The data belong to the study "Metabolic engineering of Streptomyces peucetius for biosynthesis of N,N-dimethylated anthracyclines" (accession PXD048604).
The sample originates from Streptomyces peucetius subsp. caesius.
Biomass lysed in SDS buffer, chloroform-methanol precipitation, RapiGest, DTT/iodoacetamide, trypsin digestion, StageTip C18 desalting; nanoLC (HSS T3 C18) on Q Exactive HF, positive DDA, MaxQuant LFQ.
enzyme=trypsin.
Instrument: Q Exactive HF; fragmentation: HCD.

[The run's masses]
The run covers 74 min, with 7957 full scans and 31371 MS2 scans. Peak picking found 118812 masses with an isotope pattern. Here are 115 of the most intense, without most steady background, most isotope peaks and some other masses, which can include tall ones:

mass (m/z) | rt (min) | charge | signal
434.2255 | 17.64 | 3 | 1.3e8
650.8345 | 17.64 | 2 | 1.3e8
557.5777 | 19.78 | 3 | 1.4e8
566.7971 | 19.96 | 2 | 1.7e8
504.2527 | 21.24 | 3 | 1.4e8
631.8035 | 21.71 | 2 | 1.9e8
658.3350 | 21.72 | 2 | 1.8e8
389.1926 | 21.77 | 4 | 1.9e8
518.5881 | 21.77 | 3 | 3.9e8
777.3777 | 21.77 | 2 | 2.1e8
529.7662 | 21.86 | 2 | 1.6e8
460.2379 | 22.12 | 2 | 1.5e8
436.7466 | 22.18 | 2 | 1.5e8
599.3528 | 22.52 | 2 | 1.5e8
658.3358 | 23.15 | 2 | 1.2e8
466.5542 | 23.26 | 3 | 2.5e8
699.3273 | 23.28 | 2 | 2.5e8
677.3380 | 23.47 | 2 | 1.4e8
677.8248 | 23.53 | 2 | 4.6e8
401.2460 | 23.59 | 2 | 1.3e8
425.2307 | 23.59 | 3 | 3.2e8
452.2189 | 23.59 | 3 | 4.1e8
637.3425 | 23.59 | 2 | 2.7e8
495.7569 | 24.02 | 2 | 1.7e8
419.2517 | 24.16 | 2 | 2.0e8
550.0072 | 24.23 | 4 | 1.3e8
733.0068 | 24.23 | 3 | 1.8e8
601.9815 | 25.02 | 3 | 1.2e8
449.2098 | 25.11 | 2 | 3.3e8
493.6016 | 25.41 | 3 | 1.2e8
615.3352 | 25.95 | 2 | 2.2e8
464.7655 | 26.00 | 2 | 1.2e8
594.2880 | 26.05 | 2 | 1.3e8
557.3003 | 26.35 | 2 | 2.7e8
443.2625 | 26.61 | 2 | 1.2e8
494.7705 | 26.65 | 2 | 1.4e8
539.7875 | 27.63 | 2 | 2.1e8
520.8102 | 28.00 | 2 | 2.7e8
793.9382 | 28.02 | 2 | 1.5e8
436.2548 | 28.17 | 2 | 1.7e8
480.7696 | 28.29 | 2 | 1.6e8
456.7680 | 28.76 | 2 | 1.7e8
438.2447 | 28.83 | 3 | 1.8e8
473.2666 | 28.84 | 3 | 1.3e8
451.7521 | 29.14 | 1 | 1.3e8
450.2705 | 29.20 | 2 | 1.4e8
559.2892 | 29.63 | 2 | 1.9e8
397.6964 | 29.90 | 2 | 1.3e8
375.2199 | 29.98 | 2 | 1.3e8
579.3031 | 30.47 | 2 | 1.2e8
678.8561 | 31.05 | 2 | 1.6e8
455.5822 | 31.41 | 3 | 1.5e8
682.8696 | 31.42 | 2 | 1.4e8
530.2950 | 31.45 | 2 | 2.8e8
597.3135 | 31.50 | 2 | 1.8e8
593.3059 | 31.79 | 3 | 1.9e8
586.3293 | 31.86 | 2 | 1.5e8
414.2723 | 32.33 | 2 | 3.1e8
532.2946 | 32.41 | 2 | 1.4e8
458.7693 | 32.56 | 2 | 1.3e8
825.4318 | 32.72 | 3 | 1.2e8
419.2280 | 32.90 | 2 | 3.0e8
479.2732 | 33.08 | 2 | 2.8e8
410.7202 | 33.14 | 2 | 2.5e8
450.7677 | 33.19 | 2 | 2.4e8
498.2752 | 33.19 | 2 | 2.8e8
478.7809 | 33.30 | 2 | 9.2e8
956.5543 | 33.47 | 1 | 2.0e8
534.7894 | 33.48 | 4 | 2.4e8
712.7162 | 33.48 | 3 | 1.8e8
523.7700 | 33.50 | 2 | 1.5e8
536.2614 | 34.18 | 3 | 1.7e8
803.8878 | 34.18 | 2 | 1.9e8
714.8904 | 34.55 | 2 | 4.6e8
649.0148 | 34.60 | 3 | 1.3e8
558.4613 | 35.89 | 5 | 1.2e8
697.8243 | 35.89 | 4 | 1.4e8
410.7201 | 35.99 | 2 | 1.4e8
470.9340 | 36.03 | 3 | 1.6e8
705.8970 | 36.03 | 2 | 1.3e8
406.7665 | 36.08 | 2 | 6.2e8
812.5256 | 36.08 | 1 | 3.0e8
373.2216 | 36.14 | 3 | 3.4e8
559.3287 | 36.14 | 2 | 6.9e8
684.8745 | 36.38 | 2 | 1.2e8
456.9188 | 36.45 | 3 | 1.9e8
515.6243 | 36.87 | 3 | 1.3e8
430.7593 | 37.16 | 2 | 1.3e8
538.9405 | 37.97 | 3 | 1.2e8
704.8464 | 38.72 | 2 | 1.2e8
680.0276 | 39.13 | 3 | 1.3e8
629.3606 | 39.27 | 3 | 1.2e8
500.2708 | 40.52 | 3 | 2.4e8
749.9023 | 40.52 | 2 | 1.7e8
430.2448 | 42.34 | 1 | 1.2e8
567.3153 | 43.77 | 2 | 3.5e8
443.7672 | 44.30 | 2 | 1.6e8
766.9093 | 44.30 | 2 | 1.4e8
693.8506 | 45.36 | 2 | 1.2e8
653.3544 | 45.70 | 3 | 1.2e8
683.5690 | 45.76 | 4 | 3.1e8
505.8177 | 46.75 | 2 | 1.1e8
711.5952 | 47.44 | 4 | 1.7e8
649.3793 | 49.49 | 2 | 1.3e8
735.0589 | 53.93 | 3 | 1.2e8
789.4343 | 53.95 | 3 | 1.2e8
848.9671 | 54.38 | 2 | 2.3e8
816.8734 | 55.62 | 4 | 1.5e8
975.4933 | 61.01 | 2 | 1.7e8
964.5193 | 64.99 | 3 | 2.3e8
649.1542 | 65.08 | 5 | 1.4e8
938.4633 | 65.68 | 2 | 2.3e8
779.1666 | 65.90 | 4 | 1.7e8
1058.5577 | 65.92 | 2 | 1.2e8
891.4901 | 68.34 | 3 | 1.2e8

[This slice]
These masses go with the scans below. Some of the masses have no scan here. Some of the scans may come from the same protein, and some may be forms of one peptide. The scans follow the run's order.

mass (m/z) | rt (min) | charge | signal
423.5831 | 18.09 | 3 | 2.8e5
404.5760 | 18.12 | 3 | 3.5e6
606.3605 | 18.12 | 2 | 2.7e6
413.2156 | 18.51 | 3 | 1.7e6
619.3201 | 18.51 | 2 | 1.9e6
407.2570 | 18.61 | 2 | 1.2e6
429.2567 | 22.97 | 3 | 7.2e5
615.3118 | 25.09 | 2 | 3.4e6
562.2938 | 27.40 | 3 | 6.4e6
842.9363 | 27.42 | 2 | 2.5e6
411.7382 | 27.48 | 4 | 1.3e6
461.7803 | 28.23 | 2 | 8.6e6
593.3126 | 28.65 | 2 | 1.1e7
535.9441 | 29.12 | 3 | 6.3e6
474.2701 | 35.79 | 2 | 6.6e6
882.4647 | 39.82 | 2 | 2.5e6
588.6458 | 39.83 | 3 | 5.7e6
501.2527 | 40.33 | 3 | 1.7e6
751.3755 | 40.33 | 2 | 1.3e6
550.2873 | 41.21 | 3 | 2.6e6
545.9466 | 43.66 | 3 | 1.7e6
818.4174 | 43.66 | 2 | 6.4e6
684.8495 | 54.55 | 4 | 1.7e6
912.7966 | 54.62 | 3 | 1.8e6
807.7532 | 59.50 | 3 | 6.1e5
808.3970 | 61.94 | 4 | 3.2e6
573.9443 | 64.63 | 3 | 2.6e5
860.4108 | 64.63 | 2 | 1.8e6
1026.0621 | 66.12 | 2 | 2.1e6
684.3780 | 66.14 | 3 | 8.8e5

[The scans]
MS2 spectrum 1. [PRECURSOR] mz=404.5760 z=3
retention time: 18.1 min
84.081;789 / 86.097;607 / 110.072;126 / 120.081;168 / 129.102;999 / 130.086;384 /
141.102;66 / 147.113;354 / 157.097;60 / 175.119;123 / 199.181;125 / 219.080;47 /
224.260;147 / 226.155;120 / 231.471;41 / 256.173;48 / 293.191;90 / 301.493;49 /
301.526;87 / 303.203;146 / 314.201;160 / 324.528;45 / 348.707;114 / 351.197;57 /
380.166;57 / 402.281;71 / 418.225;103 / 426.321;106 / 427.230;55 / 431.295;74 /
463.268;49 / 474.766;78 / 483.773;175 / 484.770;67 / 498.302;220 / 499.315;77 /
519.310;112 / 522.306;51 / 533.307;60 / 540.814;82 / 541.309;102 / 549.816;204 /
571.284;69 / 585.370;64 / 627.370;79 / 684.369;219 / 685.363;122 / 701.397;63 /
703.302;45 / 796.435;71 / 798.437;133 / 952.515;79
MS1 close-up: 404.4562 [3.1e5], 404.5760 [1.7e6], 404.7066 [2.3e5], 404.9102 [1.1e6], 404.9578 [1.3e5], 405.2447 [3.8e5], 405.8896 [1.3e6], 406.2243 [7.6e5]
Identified fragments:
imm(K-NH3) 84.081
imm(L/I) 86.097
y1-H2O 129.102
y1-NH3 130.086
y1 147.113
int(GV) 157.097
a2 199.181
int(PK) 226.155
y6++ 293.191
y3 303.203
y7-H2O++ 348.707
y4 431.295
b9-H2O++ 474.766
b9++ 483.773
b4 498.302
b10++ 533.307
y10-H2O++ 540.814
y10-NH3++ 541.309
y10++ 549.816
y6 585.370
b6 684.369
Best candidate: IIRDEGPKGVK
Conf.: confident, 99%
Other possibilities: n/a

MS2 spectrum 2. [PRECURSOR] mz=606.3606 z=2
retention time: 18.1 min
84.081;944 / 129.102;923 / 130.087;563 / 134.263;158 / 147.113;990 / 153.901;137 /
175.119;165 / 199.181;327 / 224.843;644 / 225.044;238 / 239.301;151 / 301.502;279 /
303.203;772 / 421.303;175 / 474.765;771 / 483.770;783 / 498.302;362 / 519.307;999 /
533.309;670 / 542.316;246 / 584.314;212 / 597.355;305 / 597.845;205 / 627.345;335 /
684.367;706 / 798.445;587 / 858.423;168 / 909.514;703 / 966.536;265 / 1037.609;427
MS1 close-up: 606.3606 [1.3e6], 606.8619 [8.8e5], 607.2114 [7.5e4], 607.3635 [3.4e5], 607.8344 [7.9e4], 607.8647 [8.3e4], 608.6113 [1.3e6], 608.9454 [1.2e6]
Same neutral mass as scan 1, at another charge and at about the same time. The peaks in common include scan 1's b4, b6, b9++, b10++, y1 and y3.
Identified fragments:
imm(K-NH3) 84.081
y1-H2O 129.102
y1-NH3 130.087
y1 147.113
a2 199.181
y3 303.203
b9-H2O++ 474.765
b9++ 483.770
b4 498.302
b10++ 533.309
prec-H2O++ 597.355
prec-NH3++ 597.845
b5 627.345
b6 684.367
b8 909.514
b9 966.536
Best candidate: IIRDEGPKGVK
Conf.: confident, 99%
Other possibilities: n/a

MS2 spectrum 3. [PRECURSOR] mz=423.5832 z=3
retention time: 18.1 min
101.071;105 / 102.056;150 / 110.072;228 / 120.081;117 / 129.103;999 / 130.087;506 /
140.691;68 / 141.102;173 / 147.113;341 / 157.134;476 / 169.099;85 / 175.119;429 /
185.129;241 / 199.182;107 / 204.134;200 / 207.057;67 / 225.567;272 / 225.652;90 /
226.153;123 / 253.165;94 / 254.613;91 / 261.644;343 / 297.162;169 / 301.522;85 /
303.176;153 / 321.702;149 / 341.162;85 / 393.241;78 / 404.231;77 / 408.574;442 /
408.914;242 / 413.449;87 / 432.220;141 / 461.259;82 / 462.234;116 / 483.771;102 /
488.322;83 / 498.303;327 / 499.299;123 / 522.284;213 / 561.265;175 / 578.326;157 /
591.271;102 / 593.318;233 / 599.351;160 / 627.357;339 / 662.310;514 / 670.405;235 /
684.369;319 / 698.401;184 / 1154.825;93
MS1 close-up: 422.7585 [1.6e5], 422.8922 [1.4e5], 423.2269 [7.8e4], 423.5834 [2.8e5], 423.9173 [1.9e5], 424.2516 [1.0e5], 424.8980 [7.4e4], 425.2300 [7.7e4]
Against scan 2, the neutral mass is about 57.02 Da heavier. Shared peaks include that scan's b4, b5, b6 and y1.
Identified fragments:
imm(E) 102.056
y1-H2O 129.103
y1-NH3 130.087
y1 147.113
a2 199.182
y6++ 321.702
b8++ 483.771
y4 488.322
b4 498.303
y10++ 578.326
a5 599.351
b5 627.357
b6 684.369
Best candidate: IIRDEGPK(+57.02)GVK
Conf.: leaning, 70%
Other possibilities: n/a

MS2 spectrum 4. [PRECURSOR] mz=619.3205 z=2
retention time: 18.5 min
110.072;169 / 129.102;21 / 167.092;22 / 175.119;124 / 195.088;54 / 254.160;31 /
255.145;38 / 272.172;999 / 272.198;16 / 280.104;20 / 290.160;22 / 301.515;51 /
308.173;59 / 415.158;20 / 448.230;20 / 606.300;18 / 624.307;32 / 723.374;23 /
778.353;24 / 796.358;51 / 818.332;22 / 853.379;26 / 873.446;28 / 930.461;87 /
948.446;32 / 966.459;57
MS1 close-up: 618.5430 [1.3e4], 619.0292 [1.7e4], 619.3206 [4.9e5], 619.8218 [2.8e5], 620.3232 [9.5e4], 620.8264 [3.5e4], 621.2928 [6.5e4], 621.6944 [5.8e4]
Identified fragments:
imm(H) 110.072
int(GH-CO) 167.092
y1 175.119
int(GH) 195.088
y2-H2O 254.160
y2-NH3 255.145
y2 272.172
b3-H2O 290.160
b3 308.173
b5-H2O 448.230
b7-H2O 606.300
b7 624.307
b8 723.374
y8 873.446
y9 930.461
b10-H2O 948.446
b10 966.459
Best candidate: IGHGTSAVQDPR
Conf.: confident, 99%
Other possibilities: n/a

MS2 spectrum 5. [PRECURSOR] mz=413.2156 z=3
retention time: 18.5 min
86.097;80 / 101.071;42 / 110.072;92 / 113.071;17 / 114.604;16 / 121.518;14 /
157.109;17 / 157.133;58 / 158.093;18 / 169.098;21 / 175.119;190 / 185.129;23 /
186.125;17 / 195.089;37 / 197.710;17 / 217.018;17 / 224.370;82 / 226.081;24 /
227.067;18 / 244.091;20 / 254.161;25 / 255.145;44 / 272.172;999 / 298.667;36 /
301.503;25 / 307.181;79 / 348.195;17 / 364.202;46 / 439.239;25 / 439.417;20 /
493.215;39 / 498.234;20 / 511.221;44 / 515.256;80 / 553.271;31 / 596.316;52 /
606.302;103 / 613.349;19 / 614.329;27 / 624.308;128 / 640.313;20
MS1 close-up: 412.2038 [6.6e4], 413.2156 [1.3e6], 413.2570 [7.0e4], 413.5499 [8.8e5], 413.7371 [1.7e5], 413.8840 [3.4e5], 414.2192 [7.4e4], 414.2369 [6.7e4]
Same neutral mass as scan 4, at another charge and at about the same time. Shared peaks include that scan's b7, y1 and y2.
Identified fragments:
imm(L/I) 86.097
imm(Q) 101.071
imm(H) 110.072
y1-H2O 157.109
y1-NH3 158.093
y1 175.119
int(GH) 195.089
int(QD) 244.091
y2-H2O 254.161
y2-NH3 255.145
y2 272.172
y4-NH3 498.234
y4 515.256
b6 553.271
y5-H2O 596.316
b7-H2O 606.302
y5 614.329
b7 624.308
Best candidate: IGHGTSAVQDPR
Conf.: fairly confident, 90%
Other possibilities: n/a

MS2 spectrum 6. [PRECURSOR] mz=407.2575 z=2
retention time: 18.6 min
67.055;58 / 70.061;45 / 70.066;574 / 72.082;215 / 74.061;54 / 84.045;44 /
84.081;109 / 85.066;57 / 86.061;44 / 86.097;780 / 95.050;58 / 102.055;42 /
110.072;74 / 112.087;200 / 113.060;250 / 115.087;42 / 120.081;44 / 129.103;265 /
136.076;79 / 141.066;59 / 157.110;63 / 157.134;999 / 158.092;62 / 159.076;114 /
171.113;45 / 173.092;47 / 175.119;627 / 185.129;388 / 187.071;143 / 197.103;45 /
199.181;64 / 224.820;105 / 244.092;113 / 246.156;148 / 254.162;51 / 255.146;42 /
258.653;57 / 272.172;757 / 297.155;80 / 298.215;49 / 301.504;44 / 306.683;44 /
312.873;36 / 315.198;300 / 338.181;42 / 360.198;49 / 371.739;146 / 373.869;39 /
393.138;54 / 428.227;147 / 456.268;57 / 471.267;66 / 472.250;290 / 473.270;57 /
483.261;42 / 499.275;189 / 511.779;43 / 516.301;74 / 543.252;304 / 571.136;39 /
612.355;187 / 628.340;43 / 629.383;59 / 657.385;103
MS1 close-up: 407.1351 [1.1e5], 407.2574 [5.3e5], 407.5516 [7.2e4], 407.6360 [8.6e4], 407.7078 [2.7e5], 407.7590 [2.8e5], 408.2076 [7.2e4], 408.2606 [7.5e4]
Identified fragments:
imm(L/I) 86.097
imm(R-NH3) 112.087
y1-H2O 157.110
a2 157.134
y1-NH3 158.092
y1 175.119
b2 185.129
y4++ 258.653
b3 298.215
y5-NH3++ 306.683
y5++ 315.198
y6++ 371.739
y4-NH3 499.275
y4 516.301
y5-NH3 612.355
y5 629.383
Best candidate: AILANRR
Conf.: doubtful, 30%
Other possibilities: n/a

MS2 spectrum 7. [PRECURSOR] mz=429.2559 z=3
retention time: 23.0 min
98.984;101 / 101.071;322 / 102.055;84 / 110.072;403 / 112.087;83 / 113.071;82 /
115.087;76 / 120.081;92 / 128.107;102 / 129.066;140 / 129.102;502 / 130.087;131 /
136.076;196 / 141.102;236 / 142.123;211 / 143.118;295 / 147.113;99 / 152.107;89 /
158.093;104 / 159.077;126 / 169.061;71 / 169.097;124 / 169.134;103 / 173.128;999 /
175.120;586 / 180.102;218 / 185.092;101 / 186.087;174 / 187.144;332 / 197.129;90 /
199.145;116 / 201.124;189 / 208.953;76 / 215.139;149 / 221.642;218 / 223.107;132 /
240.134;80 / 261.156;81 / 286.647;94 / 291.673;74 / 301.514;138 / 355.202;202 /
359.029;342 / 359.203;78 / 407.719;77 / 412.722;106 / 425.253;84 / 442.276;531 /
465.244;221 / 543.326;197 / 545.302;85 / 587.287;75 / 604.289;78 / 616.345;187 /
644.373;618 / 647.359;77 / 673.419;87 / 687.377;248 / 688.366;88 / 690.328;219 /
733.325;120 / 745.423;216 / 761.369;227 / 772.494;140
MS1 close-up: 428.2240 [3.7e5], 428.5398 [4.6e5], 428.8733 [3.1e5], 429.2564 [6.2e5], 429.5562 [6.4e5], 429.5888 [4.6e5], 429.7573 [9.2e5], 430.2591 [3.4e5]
Identified fragments:
imm(R-NH3) 112.087
y1-NH3 158.093
a2 173.128
y1 175.120
b2 201.124
y5 543.326
y7 687.377
Best candidate: TVLTALGSPTAVR
Conf.: tentative, 45%
Other possibilities: TVLTALGSTPAVR (doubtful, 20%)
Two adjacent residues could be the other way round.

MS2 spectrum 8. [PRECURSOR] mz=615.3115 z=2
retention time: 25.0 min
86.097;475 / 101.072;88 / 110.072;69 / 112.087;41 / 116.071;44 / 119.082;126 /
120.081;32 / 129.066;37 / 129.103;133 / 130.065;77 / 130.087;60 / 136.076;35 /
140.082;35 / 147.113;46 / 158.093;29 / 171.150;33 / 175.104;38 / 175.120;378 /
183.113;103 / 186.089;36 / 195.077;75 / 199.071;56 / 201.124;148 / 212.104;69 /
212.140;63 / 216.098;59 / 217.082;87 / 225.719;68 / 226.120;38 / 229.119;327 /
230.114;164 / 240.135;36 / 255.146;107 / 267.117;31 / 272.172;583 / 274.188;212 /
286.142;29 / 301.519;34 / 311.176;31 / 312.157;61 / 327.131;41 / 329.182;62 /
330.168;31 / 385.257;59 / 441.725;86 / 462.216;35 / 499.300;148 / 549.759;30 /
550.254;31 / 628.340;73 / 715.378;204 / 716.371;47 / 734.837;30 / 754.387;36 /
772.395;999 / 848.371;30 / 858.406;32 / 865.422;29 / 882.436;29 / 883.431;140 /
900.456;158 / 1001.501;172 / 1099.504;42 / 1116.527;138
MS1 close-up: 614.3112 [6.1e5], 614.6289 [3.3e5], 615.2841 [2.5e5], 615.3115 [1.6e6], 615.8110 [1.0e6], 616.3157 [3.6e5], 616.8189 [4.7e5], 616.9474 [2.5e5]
Identified fragments:
imm(L/I) 86.097
imm(Q) 101.072
imm(R-NH3) 112.087
y1-NH3 158.093
y1 175.120
int(QG) 186.089
int(DT-H2O) 199.071
a2 201.124
int(TQ-H2O) 212.104
int(DT) 217.082
b2 229.119
int(TQ) 230.114
y2-NH3 255.146
y2 272.172
b3-H2O 312.157
b3 330.168
y3 385.257
y8-H2O++ 441.725
y4 499.300
y10-H2O++ 549.759
y10-NH3++ 550.254
y5 628.340
y6 715.378
y7-H2O 754.387
y7 772.395
y8-H2O 882.436
y8-NH3 883.431
y8 900.456
y9 1001.501
y10-NH3 1099.504
y10 1116.527
Best candidate: IDTQGSENIPR
Conf.: confident, 99%
Other possibilities: n/a

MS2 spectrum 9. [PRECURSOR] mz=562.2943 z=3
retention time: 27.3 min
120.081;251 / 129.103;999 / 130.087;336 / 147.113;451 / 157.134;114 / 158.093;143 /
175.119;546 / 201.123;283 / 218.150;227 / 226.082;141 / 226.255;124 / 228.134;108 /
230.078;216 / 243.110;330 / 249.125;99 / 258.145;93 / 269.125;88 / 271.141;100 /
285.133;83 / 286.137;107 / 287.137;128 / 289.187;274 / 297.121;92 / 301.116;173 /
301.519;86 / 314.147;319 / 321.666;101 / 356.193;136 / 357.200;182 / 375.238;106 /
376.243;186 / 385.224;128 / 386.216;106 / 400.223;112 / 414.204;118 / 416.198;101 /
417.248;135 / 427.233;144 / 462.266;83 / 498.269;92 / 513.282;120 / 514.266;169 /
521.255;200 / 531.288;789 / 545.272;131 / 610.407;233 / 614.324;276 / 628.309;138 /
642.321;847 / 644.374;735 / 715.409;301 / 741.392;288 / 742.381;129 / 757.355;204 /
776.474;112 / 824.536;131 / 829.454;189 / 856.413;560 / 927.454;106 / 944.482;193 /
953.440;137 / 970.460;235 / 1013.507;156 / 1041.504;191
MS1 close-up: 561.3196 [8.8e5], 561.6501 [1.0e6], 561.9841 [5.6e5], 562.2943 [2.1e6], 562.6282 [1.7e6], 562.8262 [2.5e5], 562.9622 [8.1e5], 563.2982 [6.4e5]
Identified fragments:
y1-H2O 129.103
y1-NH3 130.087
y1 147.113
a2 201.123
y2 218.150
int(LN) 228.134
int(DN) 230.078
int(NQ) 243.110
int(QAA) 271.141
y3 289.187
int(DNA) 301.116
int(NQA) 314.147
b5++ 321.666
int(LNQ) 356.193
b3 385.224
y4-NH3 400.223
y4 417.248
int(ALNQ) 427.233
b4 513.282
y5-NH3 514.266
b9++ 521.255
y5 531.288
a5 614.324
b5 642.321
y6 644.374
y7 715.409
b6 741.392
y8 829.454
b7 856.413
y9-NH3 927.454
y9 944.482
b8-NH3 953.440
b8 970.460
a9 1013.507
b9 1041.504
Best candidate: VERQEVDNALNQAAK
Conf.: confident, 99%
Other possibilities: n/a

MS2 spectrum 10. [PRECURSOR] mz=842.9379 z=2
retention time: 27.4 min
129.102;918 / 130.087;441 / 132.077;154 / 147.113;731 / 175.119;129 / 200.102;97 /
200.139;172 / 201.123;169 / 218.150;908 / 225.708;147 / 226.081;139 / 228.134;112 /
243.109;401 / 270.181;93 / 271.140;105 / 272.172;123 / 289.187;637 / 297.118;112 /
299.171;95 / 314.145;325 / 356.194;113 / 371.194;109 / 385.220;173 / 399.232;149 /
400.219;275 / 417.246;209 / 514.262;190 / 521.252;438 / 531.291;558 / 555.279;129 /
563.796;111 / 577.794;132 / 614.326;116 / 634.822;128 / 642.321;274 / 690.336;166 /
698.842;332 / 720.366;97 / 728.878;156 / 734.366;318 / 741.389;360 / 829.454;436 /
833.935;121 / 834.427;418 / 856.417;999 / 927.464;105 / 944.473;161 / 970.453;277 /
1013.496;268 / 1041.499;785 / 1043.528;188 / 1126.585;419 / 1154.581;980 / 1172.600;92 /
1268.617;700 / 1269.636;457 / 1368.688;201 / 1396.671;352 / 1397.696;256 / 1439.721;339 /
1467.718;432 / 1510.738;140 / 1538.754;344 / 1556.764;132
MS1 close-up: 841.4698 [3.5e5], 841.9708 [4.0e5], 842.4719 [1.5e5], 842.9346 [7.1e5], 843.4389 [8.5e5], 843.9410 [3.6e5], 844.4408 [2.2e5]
Same neutral mass as scan 9, at another charge and at about the same time. Recurring here: that scan's b9++, y1, y2, y3, y4, y5, y8 and y9.
Identified fragments:
y1-H2O 129.102
y1-NH3 130.087
y1 147.113
int(QA) 200.102
y2-H2O 200.139
a2 201.123
y2 218.150
int(LN) 228.134
int(NQ) 243.109
int(QAA) 271.140
y3 289.187
int(NAL) 299.171
int(NQA) 314.145
int(LNQ) 356.194
b3 385.220
y4-NH3 400.219
y4 417.246
y5-NH3 514.262
b9++ 521.252
y5 531.291
b10++ 577.794
a5 614.326
b11++ 634.822
b5 642.321
b12-NH3++ 690.336
b12++ 698.842
y13-NH3++ 720.366
y13++ 728.878
b13++ 734.366
b6 741.389
y8 829.454
prec-H2O++ 833.935
prec-NH3++ 834.427
b7 856.417
y9 944.473
b8 970.453
a9 1013.496
b9 1041.499
a10 1126.585
b10 1154.581
y11 1172.600
b11 1268.617
a12 1368.688
b12 1396.671
y13-NH3 1439.721
b13 1467.718
b14 1538.754
Best candidate: VERQEVDNALNQAAK
Conf.: confident, 99%
Other possibilities: n/a

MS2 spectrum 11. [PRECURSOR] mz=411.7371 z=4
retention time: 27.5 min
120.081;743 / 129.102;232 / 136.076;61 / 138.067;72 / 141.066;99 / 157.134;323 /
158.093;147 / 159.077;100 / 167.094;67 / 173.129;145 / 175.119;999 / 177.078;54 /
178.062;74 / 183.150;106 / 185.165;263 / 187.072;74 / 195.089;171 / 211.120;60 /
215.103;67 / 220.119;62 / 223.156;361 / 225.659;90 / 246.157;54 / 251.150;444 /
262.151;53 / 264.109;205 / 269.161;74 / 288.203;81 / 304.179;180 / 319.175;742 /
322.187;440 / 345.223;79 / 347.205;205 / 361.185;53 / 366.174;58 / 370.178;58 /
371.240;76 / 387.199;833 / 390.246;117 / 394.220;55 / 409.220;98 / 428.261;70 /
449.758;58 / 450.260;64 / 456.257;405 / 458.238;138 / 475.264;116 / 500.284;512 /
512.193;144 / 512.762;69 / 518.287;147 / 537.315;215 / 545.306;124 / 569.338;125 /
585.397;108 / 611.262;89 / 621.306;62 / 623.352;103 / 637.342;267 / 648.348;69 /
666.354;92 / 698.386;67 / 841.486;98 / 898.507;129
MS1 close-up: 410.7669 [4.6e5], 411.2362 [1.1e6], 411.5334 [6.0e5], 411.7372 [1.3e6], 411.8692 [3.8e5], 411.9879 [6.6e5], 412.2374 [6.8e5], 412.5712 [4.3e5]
Identified fragments:
y1-NH3 158.093
y1 175.119
a2 185.165
y3 345.223
y9++ 449.758
y9++ iso1 450.260
y4-H2O 456.257
y10++ 518.287
y5 545.306
y12++ 623.352
y8 841.486
y9 898.507
Best candidate: LVGEPLHGPAKAEAVR
Conf.: fairly confident, 90%
Other possibilities: n/a

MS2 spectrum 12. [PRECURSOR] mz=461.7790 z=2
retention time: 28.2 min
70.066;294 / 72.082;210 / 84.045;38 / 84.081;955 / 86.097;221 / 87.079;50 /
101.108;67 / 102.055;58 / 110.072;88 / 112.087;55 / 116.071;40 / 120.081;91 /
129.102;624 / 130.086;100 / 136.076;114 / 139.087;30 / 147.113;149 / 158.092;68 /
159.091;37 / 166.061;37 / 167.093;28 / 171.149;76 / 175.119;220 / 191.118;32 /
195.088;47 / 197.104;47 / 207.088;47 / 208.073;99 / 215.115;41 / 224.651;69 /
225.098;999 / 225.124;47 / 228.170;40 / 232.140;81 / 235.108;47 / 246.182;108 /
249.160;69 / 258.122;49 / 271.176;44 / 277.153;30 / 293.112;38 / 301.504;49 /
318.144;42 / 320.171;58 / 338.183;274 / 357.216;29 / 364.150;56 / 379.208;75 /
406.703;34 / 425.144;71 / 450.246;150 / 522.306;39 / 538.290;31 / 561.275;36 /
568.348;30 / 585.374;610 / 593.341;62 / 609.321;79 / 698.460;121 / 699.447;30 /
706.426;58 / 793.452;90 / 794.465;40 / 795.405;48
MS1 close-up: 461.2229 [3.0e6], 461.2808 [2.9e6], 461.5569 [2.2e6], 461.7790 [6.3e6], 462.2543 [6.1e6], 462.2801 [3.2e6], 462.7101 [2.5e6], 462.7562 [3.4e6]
Identified fragments:
imm(P) 70.066
imm(V) 72.082
imm(L/I) 86.097
imm(H) 110.072
imm(R-NH3) 112.087
y1-NH3 158.092
y1 175.119
a2 197.104
b2-H2O 207.088
b2 225.098
y2-NH3 271.176
b3-H2O 320.171
b3 338.183
y5-NH3 568.348
y5 585.374
y6 698.460
Best candidate: SHIPVTIR
Conf.: fairly confident, 90%
Other possibilities: n/a

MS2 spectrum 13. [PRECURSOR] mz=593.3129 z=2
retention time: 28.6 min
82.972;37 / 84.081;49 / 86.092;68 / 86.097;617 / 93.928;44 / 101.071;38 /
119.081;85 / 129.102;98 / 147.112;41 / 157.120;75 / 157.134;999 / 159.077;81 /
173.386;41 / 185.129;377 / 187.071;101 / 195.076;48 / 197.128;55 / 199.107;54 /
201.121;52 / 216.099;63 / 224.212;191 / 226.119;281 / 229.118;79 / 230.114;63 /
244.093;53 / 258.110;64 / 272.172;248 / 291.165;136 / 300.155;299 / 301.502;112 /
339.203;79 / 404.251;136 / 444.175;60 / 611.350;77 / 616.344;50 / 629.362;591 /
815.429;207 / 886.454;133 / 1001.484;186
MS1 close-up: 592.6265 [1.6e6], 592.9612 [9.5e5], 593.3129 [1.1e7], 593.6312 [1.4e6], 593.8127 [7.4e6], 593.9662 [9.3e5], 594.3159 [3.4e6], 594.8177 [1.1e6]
Identified fragments:
imm(K-NH3) 84.081
imm(L/I) 86.097
imm(Q) 101.071
y1-H2O 129.102
y1 147.112
a2 157.134
int(DA-CO) 159.077
b2 185.129
int(DA) 187.071
int(PQ) 226.119
int(LD) 229.118
int(DAG) 244.093
int(AGE) 258.110
y3 291.165
b3 300.155
int(PQI) 339.203
y4 404.251
y6-H2O 611.350
y6 629.362
y8 815.429
y9 886.454
y10 1001.484
Best candidate: ALDAGEPQISGK
Conf.: leaning, 70%
Other possibilities: ALDAGEPQLSGK (doubtful, 25%)
Leucine and isoleucine cannot be told apart here.

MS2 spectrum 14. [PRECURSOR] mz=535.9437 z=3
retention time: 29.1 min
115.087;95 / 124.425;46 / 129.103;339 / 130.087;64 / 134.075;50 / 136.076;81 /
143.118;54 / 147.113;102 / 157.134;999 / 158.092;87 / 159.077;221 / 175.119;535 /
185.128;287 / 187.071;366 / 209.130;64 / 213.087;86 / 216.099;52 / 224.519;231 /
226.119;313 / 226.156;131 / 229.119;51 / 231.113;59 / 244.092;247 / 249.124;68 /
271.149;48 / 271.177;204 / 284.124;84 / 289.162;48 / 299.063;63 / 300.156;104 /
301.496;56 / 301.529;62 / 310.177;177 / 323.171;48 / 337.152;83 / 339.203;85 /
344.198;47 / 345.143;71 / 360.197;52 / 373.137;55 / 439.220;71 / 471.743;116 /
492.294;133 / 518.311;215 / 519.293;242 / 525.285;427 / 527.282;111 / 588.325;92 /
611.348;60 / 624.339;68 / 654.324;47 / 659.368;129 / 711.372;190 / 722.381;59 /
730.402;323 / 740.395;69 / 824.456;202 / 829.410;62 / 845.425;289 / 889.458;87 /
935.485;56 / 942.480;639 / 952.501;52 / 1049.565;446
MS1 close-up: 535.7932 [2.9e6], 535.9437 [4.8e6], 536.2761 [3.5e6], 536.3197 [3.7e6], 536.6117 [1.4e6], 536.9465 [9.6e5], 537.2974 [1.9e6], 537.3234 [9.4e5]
Identified fragments:
y1-H2O 129.103
y1-NH3 130.087
imm(Y) 136.076
y1 147.113
a2 157.134
b2 185.128
int(DAG) 244.092
int(GEP) 284.124
b3 300.156
y2 310.177
int(PQI) 339.203
int(DAGE) 373.137
y3 439.220
y9++ 525.285
int(PQISGK) 611.348
y5 624.339
y6 711.372
y7 824.456
y8-NH3 935.485
y8 952.501
y9 1049.565
Best candidate: ALDAGEPQISGKEYK
Conf.: leaning, 70%
Other possibilities: ALDAGEPQLSGKEYK (doubtful, 25%)
Leucine and isoleucine cannot be told apart here.

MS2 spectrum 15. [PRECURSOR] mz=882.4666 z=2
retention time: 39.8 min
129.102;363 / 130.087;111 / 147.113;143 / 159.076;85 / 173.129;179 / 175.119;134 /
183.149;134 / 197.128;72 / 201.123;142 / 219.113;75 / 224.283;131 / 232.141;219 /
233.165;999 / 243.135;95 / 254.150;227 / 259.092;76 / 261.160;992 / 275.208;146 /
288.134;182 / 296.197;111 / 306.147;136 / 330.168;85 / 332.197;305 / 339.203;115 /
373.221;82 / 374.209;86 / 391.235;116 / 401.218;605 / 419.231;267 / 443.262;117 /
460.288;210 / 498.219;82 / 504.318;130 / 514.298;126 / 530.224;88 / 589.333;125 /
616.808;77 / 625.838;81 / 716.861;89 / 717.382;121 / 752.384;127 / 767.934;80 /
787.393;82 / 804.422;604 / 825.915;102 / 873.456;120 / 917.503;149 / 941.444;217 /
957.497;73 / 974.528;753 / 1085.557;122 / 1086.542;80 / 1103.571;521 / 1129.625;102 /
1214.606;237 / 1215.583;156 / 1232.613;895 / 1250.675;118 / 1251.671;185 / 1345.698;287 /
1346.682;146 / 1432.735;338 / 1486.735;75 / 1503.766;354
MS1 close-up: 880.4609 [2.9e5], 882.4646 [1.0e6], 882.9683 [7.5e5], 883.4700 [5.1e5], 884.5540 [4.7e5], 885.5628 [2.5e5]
Identified fragments:
y1-H2O 129.102
y1-NH3 130.087
y1 147.113
int(AS) 159.076
int(SI-CO) 173.129
int(SI) 201.123
int(FA) 219.113
a2 233.165
int(IE) 243.135
int(EE) 259.092
b2 261.160
y2 275.208
int(FAS-H2O) 288.134
int(FAS) 306.147
int(SIE) 330.168
b3 332.197
a4 391.235
b4-H2O 401.218
b4 419.231
y4-NH3 443.262
y4 460.288
b5-H2O 514.298
y5 589.333
y11++ 616.808
y13++ 716.861
y14++ 752.384
y7-NH3 787.393
y7 804.422
y15++ 825.915
prec-H2O++ 873.456
y8 917.503
y9-NH3 957.497
y9 974.528
y10-H2O 1085.557
y10-NH3 1086.542
y10 1103.571
y11-H2O 1214.606
y11-NH3 1215.583
y11 1232.613
y12 1345.698
y13 1432.735
y14-NH3 1486.735
y14 1503.766
Best candidate: IFASIEEGISQENAKK
Conf.: confident, 99%
Other possibilities: n/a

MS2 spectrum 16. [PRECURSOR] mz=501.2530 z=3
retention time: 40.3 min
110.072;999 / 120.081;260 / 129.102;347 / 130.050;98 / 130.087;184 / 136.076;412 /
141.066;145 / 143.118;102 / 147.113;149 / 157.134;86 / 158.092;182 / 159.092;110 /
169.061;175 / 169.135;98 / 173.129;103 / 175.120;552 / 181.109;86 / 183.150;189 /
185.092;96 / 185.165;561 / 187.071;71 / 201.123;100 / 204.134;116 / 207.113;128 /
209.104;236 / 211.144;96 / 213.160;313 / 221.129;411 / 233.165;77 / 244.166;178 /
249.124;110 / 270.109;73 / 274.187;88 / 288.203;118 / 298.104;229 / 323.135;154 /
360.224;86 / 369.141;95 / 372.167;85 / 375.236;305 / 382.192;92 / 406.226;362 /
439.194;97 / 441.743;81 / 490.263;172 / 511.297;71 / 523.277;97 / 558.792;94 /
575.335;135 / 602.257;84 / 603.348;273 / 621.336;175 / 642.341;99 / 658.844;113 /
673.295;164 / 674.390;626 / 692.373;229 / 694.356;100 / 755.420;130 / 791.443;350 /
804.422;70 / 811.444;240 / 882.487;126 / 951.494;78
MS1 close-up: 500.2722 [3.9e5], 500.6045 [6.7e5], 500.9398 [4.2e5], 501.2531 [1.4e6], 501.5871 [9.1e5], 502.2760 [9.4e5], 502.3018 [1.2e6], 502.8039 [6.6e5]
Identified fragments:
imm(H) 110.072
imm(Y) 136.076
a2 158.092
b2-NH3 169.061
int(SL-CO) 173.129
y1 175.120
int(AH-CO) 181.109
int(GE) 187.071
int(SL) 201.123
int(AH) 209.104
y2 288.203
b3-NH3 298.104
b4-NH3 369.141
int(YAH) 372.167
y3 375.236
y7++ 406.226
b5-H2O 439.194
y8++ 441.743
y4 490.263
y9++ 523.277
y10++ 558.792
b6-H2O 602.257
y5 603.348
y12++ 658.844
b7-H2O 673.295
y6 674.390
y7 811.444
y8 882.487
Best candidate: QGEAAYAHALDSLR
Conf.: confident, 99%
Other possibilities: n/a

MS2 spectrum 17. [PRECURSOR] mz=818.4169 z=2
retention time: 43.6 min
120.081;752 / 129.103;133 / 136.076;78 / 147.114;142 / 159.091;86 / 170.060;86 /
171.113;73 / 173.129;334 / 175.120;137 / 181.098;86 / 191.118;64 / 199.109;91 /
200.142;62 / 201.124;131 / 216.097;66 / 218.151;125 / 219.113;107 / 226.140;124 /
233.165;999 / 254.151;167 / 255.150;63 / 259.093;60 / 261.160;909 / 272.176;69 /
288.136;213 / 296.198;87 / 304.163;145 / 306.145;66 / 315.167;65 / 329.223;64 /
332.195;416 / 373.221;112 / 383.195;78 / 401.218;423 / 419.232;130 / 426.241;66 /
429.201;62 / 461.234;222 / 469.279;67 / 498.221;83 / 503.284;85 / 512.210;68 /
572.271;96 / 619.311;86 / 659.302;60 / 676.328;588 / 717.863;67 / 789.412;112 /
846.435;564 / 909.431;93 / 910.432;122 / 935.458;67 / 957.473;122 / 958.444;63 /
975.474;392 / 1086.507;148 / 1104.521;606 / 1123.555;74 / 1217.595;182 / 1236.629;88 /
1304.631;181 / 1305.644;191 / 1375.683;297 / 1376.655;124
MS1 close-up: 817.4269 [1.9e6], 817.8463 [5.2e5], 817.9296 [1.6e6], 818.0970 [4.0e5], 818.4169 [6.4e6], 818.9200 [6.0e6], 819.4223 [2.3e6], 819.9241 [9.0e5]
Compared with scan 15, this peptide measures about 128.10 Da lighter. Recurring here: scan 15's b2, b3, b4 and y1. Moved by the same mass: scan 15's y5 to 461.234 (y4 here), y7 to 676.328 (y6 here), y8 to 789.412 (y7 here), y9 to 846.435 (y8 here), y10 to 975.474 (y9 here).
Identified fragments:
imm(F) 120.081
y1-H2O 129.103
y1 147.114
int(GI) 171.113
int(FA-CO) 191.118
y2-H2O 200.142
y2-NH3 201.124
int(SQ) 216.097
y2 218.151
int(FA) 219.113
a2 233.165
int(EE) 259.093
b2 261.160
int(FAS-H2O) 288.136
int(FAS) 306.145
y3-NH3 315.167
b3 332.195
b4-H2O 401.218
b4 419.232
int(IEEG) 429.201
y4 461.234
y5-NH3 572.271
y6-NH3 659.302
y6 676.328
y7 789.412
y8 846.435
y9-H2O 957.473
y9-NH3 958.444
y9 975.474
y10-H2O 1086.507
y10 1104.521
y11 1217.595
b12 1304.631
b12 iso1 1305.644
y13 1375.683
Best candidate: IFASIEEGISQENAK
Conf.: confident, 99%
Other possibilities: n/a

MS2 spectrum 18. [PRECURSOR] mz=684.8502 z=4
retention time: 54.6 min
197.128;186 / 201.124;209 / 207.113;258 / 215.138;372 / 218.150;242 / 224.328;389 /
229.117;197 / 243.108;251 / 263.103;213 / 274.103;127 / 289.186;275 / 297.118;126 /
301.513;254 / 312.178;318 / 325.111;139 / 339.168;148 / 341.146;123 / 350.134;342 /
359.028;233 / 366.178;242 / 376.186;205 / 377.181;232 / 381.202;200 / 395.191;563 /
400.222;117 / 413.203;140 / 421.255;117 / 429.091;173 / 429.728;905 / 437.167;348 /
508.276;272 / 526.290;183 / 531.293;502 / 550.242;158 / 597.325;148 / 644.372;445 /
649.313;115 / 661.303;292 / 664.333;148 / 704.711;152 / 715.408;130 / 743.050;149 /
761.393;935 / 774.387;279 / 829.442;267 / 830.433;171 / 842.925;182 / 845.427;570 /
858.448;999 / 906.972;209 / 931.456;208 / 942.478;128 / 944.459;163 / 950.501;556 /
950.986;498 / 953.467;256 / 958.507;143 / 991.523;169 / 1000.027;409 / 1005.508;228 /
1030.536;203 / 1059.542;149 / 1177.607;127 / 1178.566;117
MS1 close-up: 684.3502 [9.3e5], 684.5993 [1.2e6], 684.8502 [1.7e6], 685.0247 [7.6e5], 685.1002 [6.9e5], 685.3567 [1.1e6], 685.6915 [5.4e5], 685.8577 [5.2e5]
Identified fragments:
y2-NH3 201.124
y2 218.150
b3 274.103
y3 289.186
int(SFD) 350.134
int(FDI) 376.186
y4-NH3 400.222
int(DSSF) 437.167
y5 531.293
y6 644.372
y19+++ 704.711
y7 715.408
y20+++ 743.050
y8 829.442
y15++ 842.925
y16++ 906.972
b17-H2O++ 944.459
y17++ 950.501
b17++ 953.467
y18-NH3++ 991.523
y18++ 1000.027
Best candidate: ADSSFDIVSKVERQEVDNALNQAAK isolated at M+2
Conf.: confident, 99%
Other possibilities: n/a

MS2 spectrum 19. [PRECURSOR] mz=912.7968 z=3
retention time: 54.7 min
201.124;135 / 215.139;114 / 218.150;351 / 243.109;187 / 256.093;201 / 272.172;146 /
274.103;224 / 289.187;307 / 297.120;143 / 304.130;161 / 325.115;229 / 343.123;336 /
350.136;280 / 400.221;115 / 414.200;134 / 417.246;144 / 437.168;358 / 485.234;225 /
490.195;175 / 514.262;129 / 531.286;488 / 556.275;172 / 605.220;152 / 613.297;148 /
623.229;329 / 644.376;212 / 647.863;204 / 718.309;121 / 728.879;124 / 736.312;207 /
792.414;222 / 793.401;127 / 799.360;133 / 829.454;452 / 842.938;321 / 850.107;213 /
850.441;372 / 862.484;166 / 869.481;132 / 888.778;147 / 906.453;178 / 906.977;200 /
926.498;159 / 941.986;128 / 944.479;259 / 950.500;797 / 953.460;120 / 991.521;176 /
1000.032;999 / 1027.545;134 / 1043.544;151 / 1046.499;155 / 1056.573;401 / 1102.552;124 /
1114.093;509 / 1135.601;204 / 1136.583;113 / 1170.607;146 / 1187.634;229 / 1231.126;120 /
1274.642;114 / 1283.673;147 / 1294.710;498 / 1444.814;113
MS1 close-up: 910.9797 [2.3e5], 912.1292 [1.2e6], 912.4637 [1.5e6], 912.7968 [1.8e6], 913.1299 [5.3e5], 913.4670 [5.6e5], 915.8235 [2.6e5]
Identified fragments:
y2-NH3 201.124
y2 218.150
int(NQ) 243.109
b3-H2O 256.093
b3 274.103
y3 289.187
b4-H2O 343.123
int(SFD) 350.136
y4-NH3 400.221
int(DNAL) 414.200
y4 417.246
int(DSSF) 437.168
b5-H2O 490.195
y5-NH3 514.262
y5 531.286
b6-H2O 605.220
b6 623.229
y6 644.376
b7-H2O 718.309
y13++ 728.879
b7 736.312
y14++ 793.401
y8 829.454
y15++ 842.938
y23+++ 850.107
y23+++ iso1 850.441
prec-NH3+++ 906.453
y16++ 906.977
y17-NH3++ 941.986
y9 944.479
y17++ 950.500
b17++ 953.460
y18-NH3++ 991.521
y18++ 1000.032
y10 1043.544
y19++ 1056.573
b20++ 1102.552
y20++ 1114.093
y21++ 1187.634
y22++ 1231.126
y23++ 1274.642
Best candidate: ADSSFDIVSKVERQEVDNALNQAAK isolated at M+2
Conf.: confident, 99%
Other possibilities: n/a

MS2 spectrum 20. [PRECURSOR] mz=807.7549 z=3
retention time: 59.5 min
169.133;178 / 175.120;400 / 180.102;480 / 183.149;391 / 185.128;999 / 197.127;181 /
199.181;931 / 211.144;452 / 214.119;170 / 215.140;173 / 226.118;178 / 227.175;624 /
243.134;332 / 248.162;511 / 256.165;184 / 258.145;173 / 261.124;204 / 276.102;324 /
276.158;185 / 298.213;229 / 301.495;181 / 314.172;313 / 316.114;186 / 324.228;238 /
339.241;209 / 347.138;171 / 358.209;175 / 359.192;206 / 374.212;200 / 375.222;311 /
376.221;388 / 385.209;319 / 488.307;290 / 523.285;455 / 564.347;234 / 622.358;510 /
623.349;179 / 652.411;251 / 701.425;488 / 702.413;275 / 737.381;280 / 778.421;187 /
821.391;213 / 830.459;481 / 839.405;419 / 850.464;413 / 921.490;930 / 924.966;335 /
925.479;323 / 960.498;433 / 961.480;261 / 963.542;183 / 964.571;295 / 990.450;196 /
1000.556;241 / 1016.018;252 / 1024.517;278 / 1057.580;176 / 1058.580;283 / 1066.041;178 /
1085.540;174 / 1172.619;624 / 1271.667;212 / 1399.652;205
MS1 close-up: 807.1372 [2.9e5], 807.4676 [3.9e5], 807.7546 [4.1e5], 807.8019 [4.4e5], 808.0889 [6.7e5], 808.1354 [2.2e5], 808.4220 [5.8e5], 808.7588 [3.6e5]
Identified fragments:
y3-NH3++ 180.102
a2 199.181
b2 227.175
y2 248.162
int(AIL) 298.213
int(M(+15.99)QA) 347.138
y3-H2O 358.209
y3-NH3 359.192
b3 374.212
y3 376.221
y4 523.285
y5 622.358
b6-CH4SO 623.349
y12++ 702.413
y6 737.381
y7 850.464
y16++ 924.966
y17++ 960.498
y8 963.542
y18-NH3++ 1016.018
y18++ 1024.517
Best candidate: ILM(+15.99)QANSEDRVNAILDVFQTK
Conf.: confident, 99%
Other possibilities: n/a

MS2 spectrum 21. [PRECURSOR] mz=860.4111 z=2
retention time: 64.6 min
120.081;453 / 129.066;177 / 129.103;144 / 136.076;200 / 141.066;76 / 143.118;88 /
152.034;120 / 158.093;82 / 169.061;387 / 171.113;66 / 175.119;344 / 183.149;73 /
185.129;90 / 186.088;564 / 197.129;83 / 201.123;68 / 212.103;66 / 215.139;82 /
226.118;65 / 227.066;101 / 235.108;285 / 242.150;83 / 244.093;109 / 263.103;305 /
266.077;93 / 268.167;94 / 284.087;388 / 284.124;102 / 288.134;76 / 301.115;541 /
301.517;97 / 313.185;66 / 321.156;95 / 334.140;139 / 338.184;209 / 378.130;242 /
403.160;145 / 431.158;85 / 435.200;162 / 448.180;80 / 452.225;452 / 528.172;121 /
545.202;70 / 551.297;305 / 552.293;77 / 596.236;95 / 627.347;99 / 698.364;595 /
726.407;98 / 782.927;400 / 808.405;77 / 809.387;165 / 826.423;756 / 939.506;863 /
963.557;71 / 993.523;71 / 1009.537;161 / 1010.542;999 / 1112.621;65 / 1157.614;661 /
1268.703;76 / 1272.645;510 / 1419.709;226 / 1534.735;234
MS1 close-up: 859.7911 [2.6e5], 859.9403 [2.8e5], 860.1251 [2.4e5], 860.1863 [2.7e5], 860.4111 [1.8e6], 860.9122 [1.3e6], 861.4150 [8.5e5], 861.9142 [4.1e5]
Identified fragments:
imm(F) 120.081
imm(Y) 136.076
a2 158.093
b2-NH3 169.061
y1 175.119
int(AL) 185.129
b2 186.088
int(DF-CO) 235.108
int(LQ) 242.150
int(QD) 244.093
int(DF) 263.103
b3-NH3 284.087
b3 301.115
int(ALQ) 313.185
y2-NH3 321.156
int(DFA) 334.140
y2 338.184
int(DFD) 378.130
b4-NH3 431.158
y3-NH3 435.200
b4 448.180
y3 452.225
b5-H2O 545.202
y4 551.297
y5 698.364
y6 826.423
y7 939.506
y8-NH3 993.523
y8 1010.542
y9 1157.614
y10 1272.645
y11 1419.709
y12 1534.735
Best candidate: GQDFDFALQFVNYR
Conf.: confident, 99%
Other possibilities: n/a

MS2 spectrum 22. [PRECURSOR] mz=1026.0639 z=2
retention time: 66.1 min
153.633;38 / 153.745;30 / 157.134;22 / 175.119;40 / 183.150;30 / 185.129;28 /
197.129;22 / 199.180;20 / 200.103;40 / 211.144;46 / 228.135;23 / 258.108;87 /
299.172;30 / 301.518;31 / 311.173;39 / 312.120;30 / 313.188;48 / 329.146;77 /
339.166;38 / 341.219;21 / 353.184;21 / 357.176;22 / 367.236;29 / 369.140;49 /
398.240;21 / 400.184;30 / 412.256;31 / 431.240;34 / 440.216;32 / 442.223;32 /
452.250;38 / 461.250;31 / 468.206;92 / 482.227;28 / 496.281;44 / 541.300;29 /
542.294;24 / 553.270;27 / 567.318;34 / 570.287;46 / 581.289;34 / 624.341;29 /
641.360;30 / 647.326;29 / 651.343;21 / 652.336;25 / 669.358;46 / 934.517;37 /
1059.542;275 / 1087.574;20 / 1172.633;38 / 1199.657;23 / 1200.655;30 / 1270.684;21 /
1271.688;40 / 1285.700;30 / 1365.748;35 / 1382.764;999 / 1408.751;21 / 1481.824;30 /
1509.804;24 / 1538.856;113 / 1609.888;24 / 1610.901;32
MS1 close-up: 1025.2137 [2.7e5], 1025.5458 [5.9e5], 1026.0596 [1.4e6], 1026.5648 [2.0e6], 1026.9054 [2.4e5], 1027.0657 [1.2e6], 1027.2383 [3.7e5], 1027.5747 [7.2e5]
Identified fragments:
a2 157.134
y1 175.119
int(PL-CO) 183.150
b2 185.129
int(VP) 197.129
int(AQ) 200.103
int(PL) 211.144
int(AGV) 228.135
int(QE) 258.108
b3 313.188
int(AQE) 329.146
int(EAGV) 357.176
int(GVPL) 367.236
int(AQEA) 400.184
b4 442.223
y4 461.250
a6 542.294
b6-NH3 553.270
b6 570.287
a7 641.360
y5 647.326
b7-H2O 651.343
b7-NH3 652.336
b7 669.358
y9 1059.542
y10 1172.633
y11 1285.700
y12-NH3 1365.748
y12 1382.764
y13 1481.824
y14 1538.856
y15 1609.888
y15 iso1 1610.901
Best candidate: LAQEAGVPLIPMALWGTQR
Conf.: confident, 99%
Other possibilities: n/a

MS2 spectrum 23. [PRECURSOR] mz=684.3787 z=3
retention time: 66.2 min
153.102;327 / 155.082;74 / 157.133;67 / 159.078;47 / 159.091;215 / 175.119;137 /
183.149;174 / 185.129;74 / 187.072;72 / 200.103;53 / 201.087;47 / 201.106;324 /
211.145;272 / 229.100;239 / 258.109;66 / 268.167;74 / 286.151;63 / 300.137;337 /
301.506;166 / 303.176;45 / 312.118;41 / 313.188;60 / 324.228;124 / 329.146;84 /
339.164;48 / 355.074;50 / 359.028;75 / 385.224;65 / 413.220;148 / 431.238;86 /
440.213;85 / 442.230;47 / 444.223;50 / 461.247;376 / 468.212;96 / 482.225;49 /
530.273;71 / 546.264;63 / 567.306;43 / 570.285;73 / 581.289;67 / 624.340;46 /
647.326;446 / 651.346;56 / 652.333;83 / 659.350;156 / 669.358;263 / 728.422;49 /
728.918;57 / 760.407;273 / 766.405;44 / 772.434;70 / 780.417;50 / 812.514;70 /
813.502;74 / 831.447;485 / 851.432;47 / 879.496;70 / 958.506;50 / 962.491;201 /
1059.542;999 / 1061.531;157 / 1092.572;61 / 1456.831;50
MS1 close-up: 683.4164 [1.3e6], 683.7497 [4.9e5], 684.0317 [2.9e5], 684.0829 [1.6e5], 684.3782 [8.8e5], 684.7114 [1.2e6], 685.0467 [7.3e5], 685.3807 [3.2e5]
Same neutral mass as scan 22, at another charge and at about the same time. Recurring here: scan 22's b3, b4, b6, b7, y1, y4, y5 and y9.
Identified fragments:
a2 157.133
int(GT) 159.078
imm(W) 159.091
y1 175.119
int(PL-CO) 183.149
b2 185.129
int(AQ) 200.103
int(EA) 201.087
int(PM-CO) 201.106
int(PL) 211.145
int(PM) 229.100
int(QE) 258.109
y2-NH3 286.151
int(PMA) 300.137
y2 303.176
b3 313.188
int(PLI) 324.228
int(AQE) 329.146
int(IPMA) 413.220
b4 442.230
y4-NH3 444.223
y4 461.247
y9++ 530.273
b6 570.285
y5 647.326
b7-H2O 651.346
b7-NH3 652.333
b7 669.358
y6 760.407
b8 766.405
y7 831.447
b9 879.496
y8 962.491
y9 1059.542
Best candidate: LAQEAGVPLIPMALWGTQR
Conf.: confident, 99%
Other possibilities: n/a
Looks chimeric with: GELEITHAIQWLIDQQR, charge 3, m/z 684.03; its peaks: b2 187.072, y3 431.238, y4 546.264, y5 659.350, y6 772.434, b8 851.432, y7 958.506, b10 1092.572

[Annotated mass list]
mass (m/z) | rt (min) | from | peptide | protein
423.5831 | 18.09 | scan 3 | IIRDEGPK(+57.02)GVK (uncertain) | Nucleotide-binding protein OGH68_21505 (A0ABY6I9V0), if the peptide is right
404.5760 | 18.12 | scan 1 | IIRDEGPKGVK | Nucleotide-binding protein OGH68_21505 (A0ABY6I9V0)
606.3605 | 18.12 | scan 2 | IIRDEGPKGVK | Nucleotide-binding protein OGH68_21505 (A0ABY6I9V0)
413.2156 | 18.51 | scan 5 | IGHGTSAVQDPR | -
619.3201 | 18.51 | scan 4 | IGHGTSAVQDPR | -
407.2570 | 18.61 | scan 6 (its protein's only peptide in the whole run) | AILANRR (only a guess) | rpmH, if the peptide is right (rests on one peptide)
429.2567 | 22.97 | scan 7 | TVLTALGSPTAVR (only a guess) | -
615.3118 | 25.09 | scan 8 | IDTQGSENIPR | 1-acyl-sn-glycerol-3-phosphate acyltransferase (A0ABY6I4E0)
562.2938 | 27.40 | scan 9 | VERQEVDNALNQAAK | Nucleotide-binding protein OGH68_21505 (A0ABY6I9V0)
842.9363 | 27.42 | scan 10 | VERQEVDNALNQAAK | Nucleotide-binding protein OGH68_21505 (A0ABY6I9V0)
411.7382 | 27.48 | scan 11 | LVGEPLHGPAKAEAVR | HAD-IB family hydrolase (A0ABY6I9X4)
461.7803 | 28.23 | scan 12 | SHIPVTIR | 1-acyl-sn-glycerol-3-phosphate acyltransferase (A0ABY6I4E0)
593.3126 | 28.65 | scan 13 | ALDAGEPQISGK (I or L uncertain) | Nucleotide-binding protein OGH68_21505 (A0ABY6I9V0)
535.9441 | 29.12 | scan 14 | ALDAGEPQISGKEYK (I or L uncertain) | Nucleotide-binding protein OGH68_21505 (A0ABY6I9V0)
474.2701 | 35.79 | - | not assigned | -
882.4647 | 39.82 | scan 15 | IFASIEEGISQENAKK | Nucleotide-binding protein OGH68_21505 (A0ABY6I9V0)
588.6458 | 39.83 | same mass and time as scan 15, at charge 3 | IFASIEEGISQENAKK | Nucleotide-binding protein OGH68_21505 (A0ABY6I9V0)
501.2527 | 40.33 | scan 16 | QGEAAYAHALDSLR | 1-acyl-sn-glycerol-3-phosphate acyltransferase (A0ABY6I4E0)
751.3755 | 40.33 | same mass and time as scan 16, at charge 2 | QGEAAYAHALDSLR | 1-acyl-sn-glycerol-3-phosphate acyltransferase (A0ABY6I4E0)
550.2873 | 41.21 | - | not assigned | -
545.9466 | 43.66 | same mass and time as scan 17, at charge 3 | IFASIEEGISQENAK | Nucleotide-binding protein OGH68_21505 (A0ABY6I9V0)
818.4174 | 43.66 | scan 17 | IFASIEEGISQENAK | Nucleotide-binding protein OGH68_21505 (A0ABY6I9V0)
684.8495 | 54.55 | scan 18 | ADSSFDIVSKVERQEVDNALNQAAK isolated at M+2 | Nucleotide-binding protein OGH68_21505 (A0ABY6I9V0)
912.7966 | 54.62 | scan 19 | ADSSFDIVSKVERQEVDNALNQAAK isolated at M+2 | Nucleotide-binding protein OGH68_21505 (A0ABY6I9V0)
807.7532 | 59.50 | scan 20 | ILM(+15.99)QANSEDRVNAILDVFQTK | Nucleotide-binding protein OGH68_21505 (A0ABY6I9V0)
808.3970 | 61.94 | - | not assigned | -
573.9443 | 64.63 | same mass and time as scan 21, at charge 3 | GQDFDFALQFVNYR | Nucleotide-binding protein OGH68_21505 (A0ABY6I9V0)
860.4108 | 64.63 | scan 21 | GQDFDFALQFVNYR | Nucleotide-binding protein OGH68_21505 (A0ABY6I9V0)
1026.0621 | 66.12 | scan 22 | LAQEAGVPLIPMALWGTQR | 1-acyl-sn-glycerol-3-phosphate acyltransferase (A0ABY6I4E0)
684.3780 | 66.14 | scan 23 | LAQEAGVPLIPMALWGTQR | 1-acyl-sn-glycerol-3-phosphate acyltransferase (A0ABY6I4E0)

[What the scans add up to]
- Scans 1, 2, 9, 10, 13, 14, 15, 17, 18, 19, 20 and 21: 9 peptides of Nucleotide-binding protein OGH68_21505 (OGH68_21505, A0ABY6I9V0). These scans cover residues 2-26, 48-68, 78-108, 112-122 and 149-162 of its 162 residues. Scan 3 may belong here too.
- Scans 8, 12, 16, 22 and 23: 4 peptides of 1-acyl-sn-glycerol-3-phosphate acyltransferase (OGH68_04245, A0ABY6I4E0). These scans cover residues 24-34, 94-107, 136-154 and 167-174 of its 240 residues.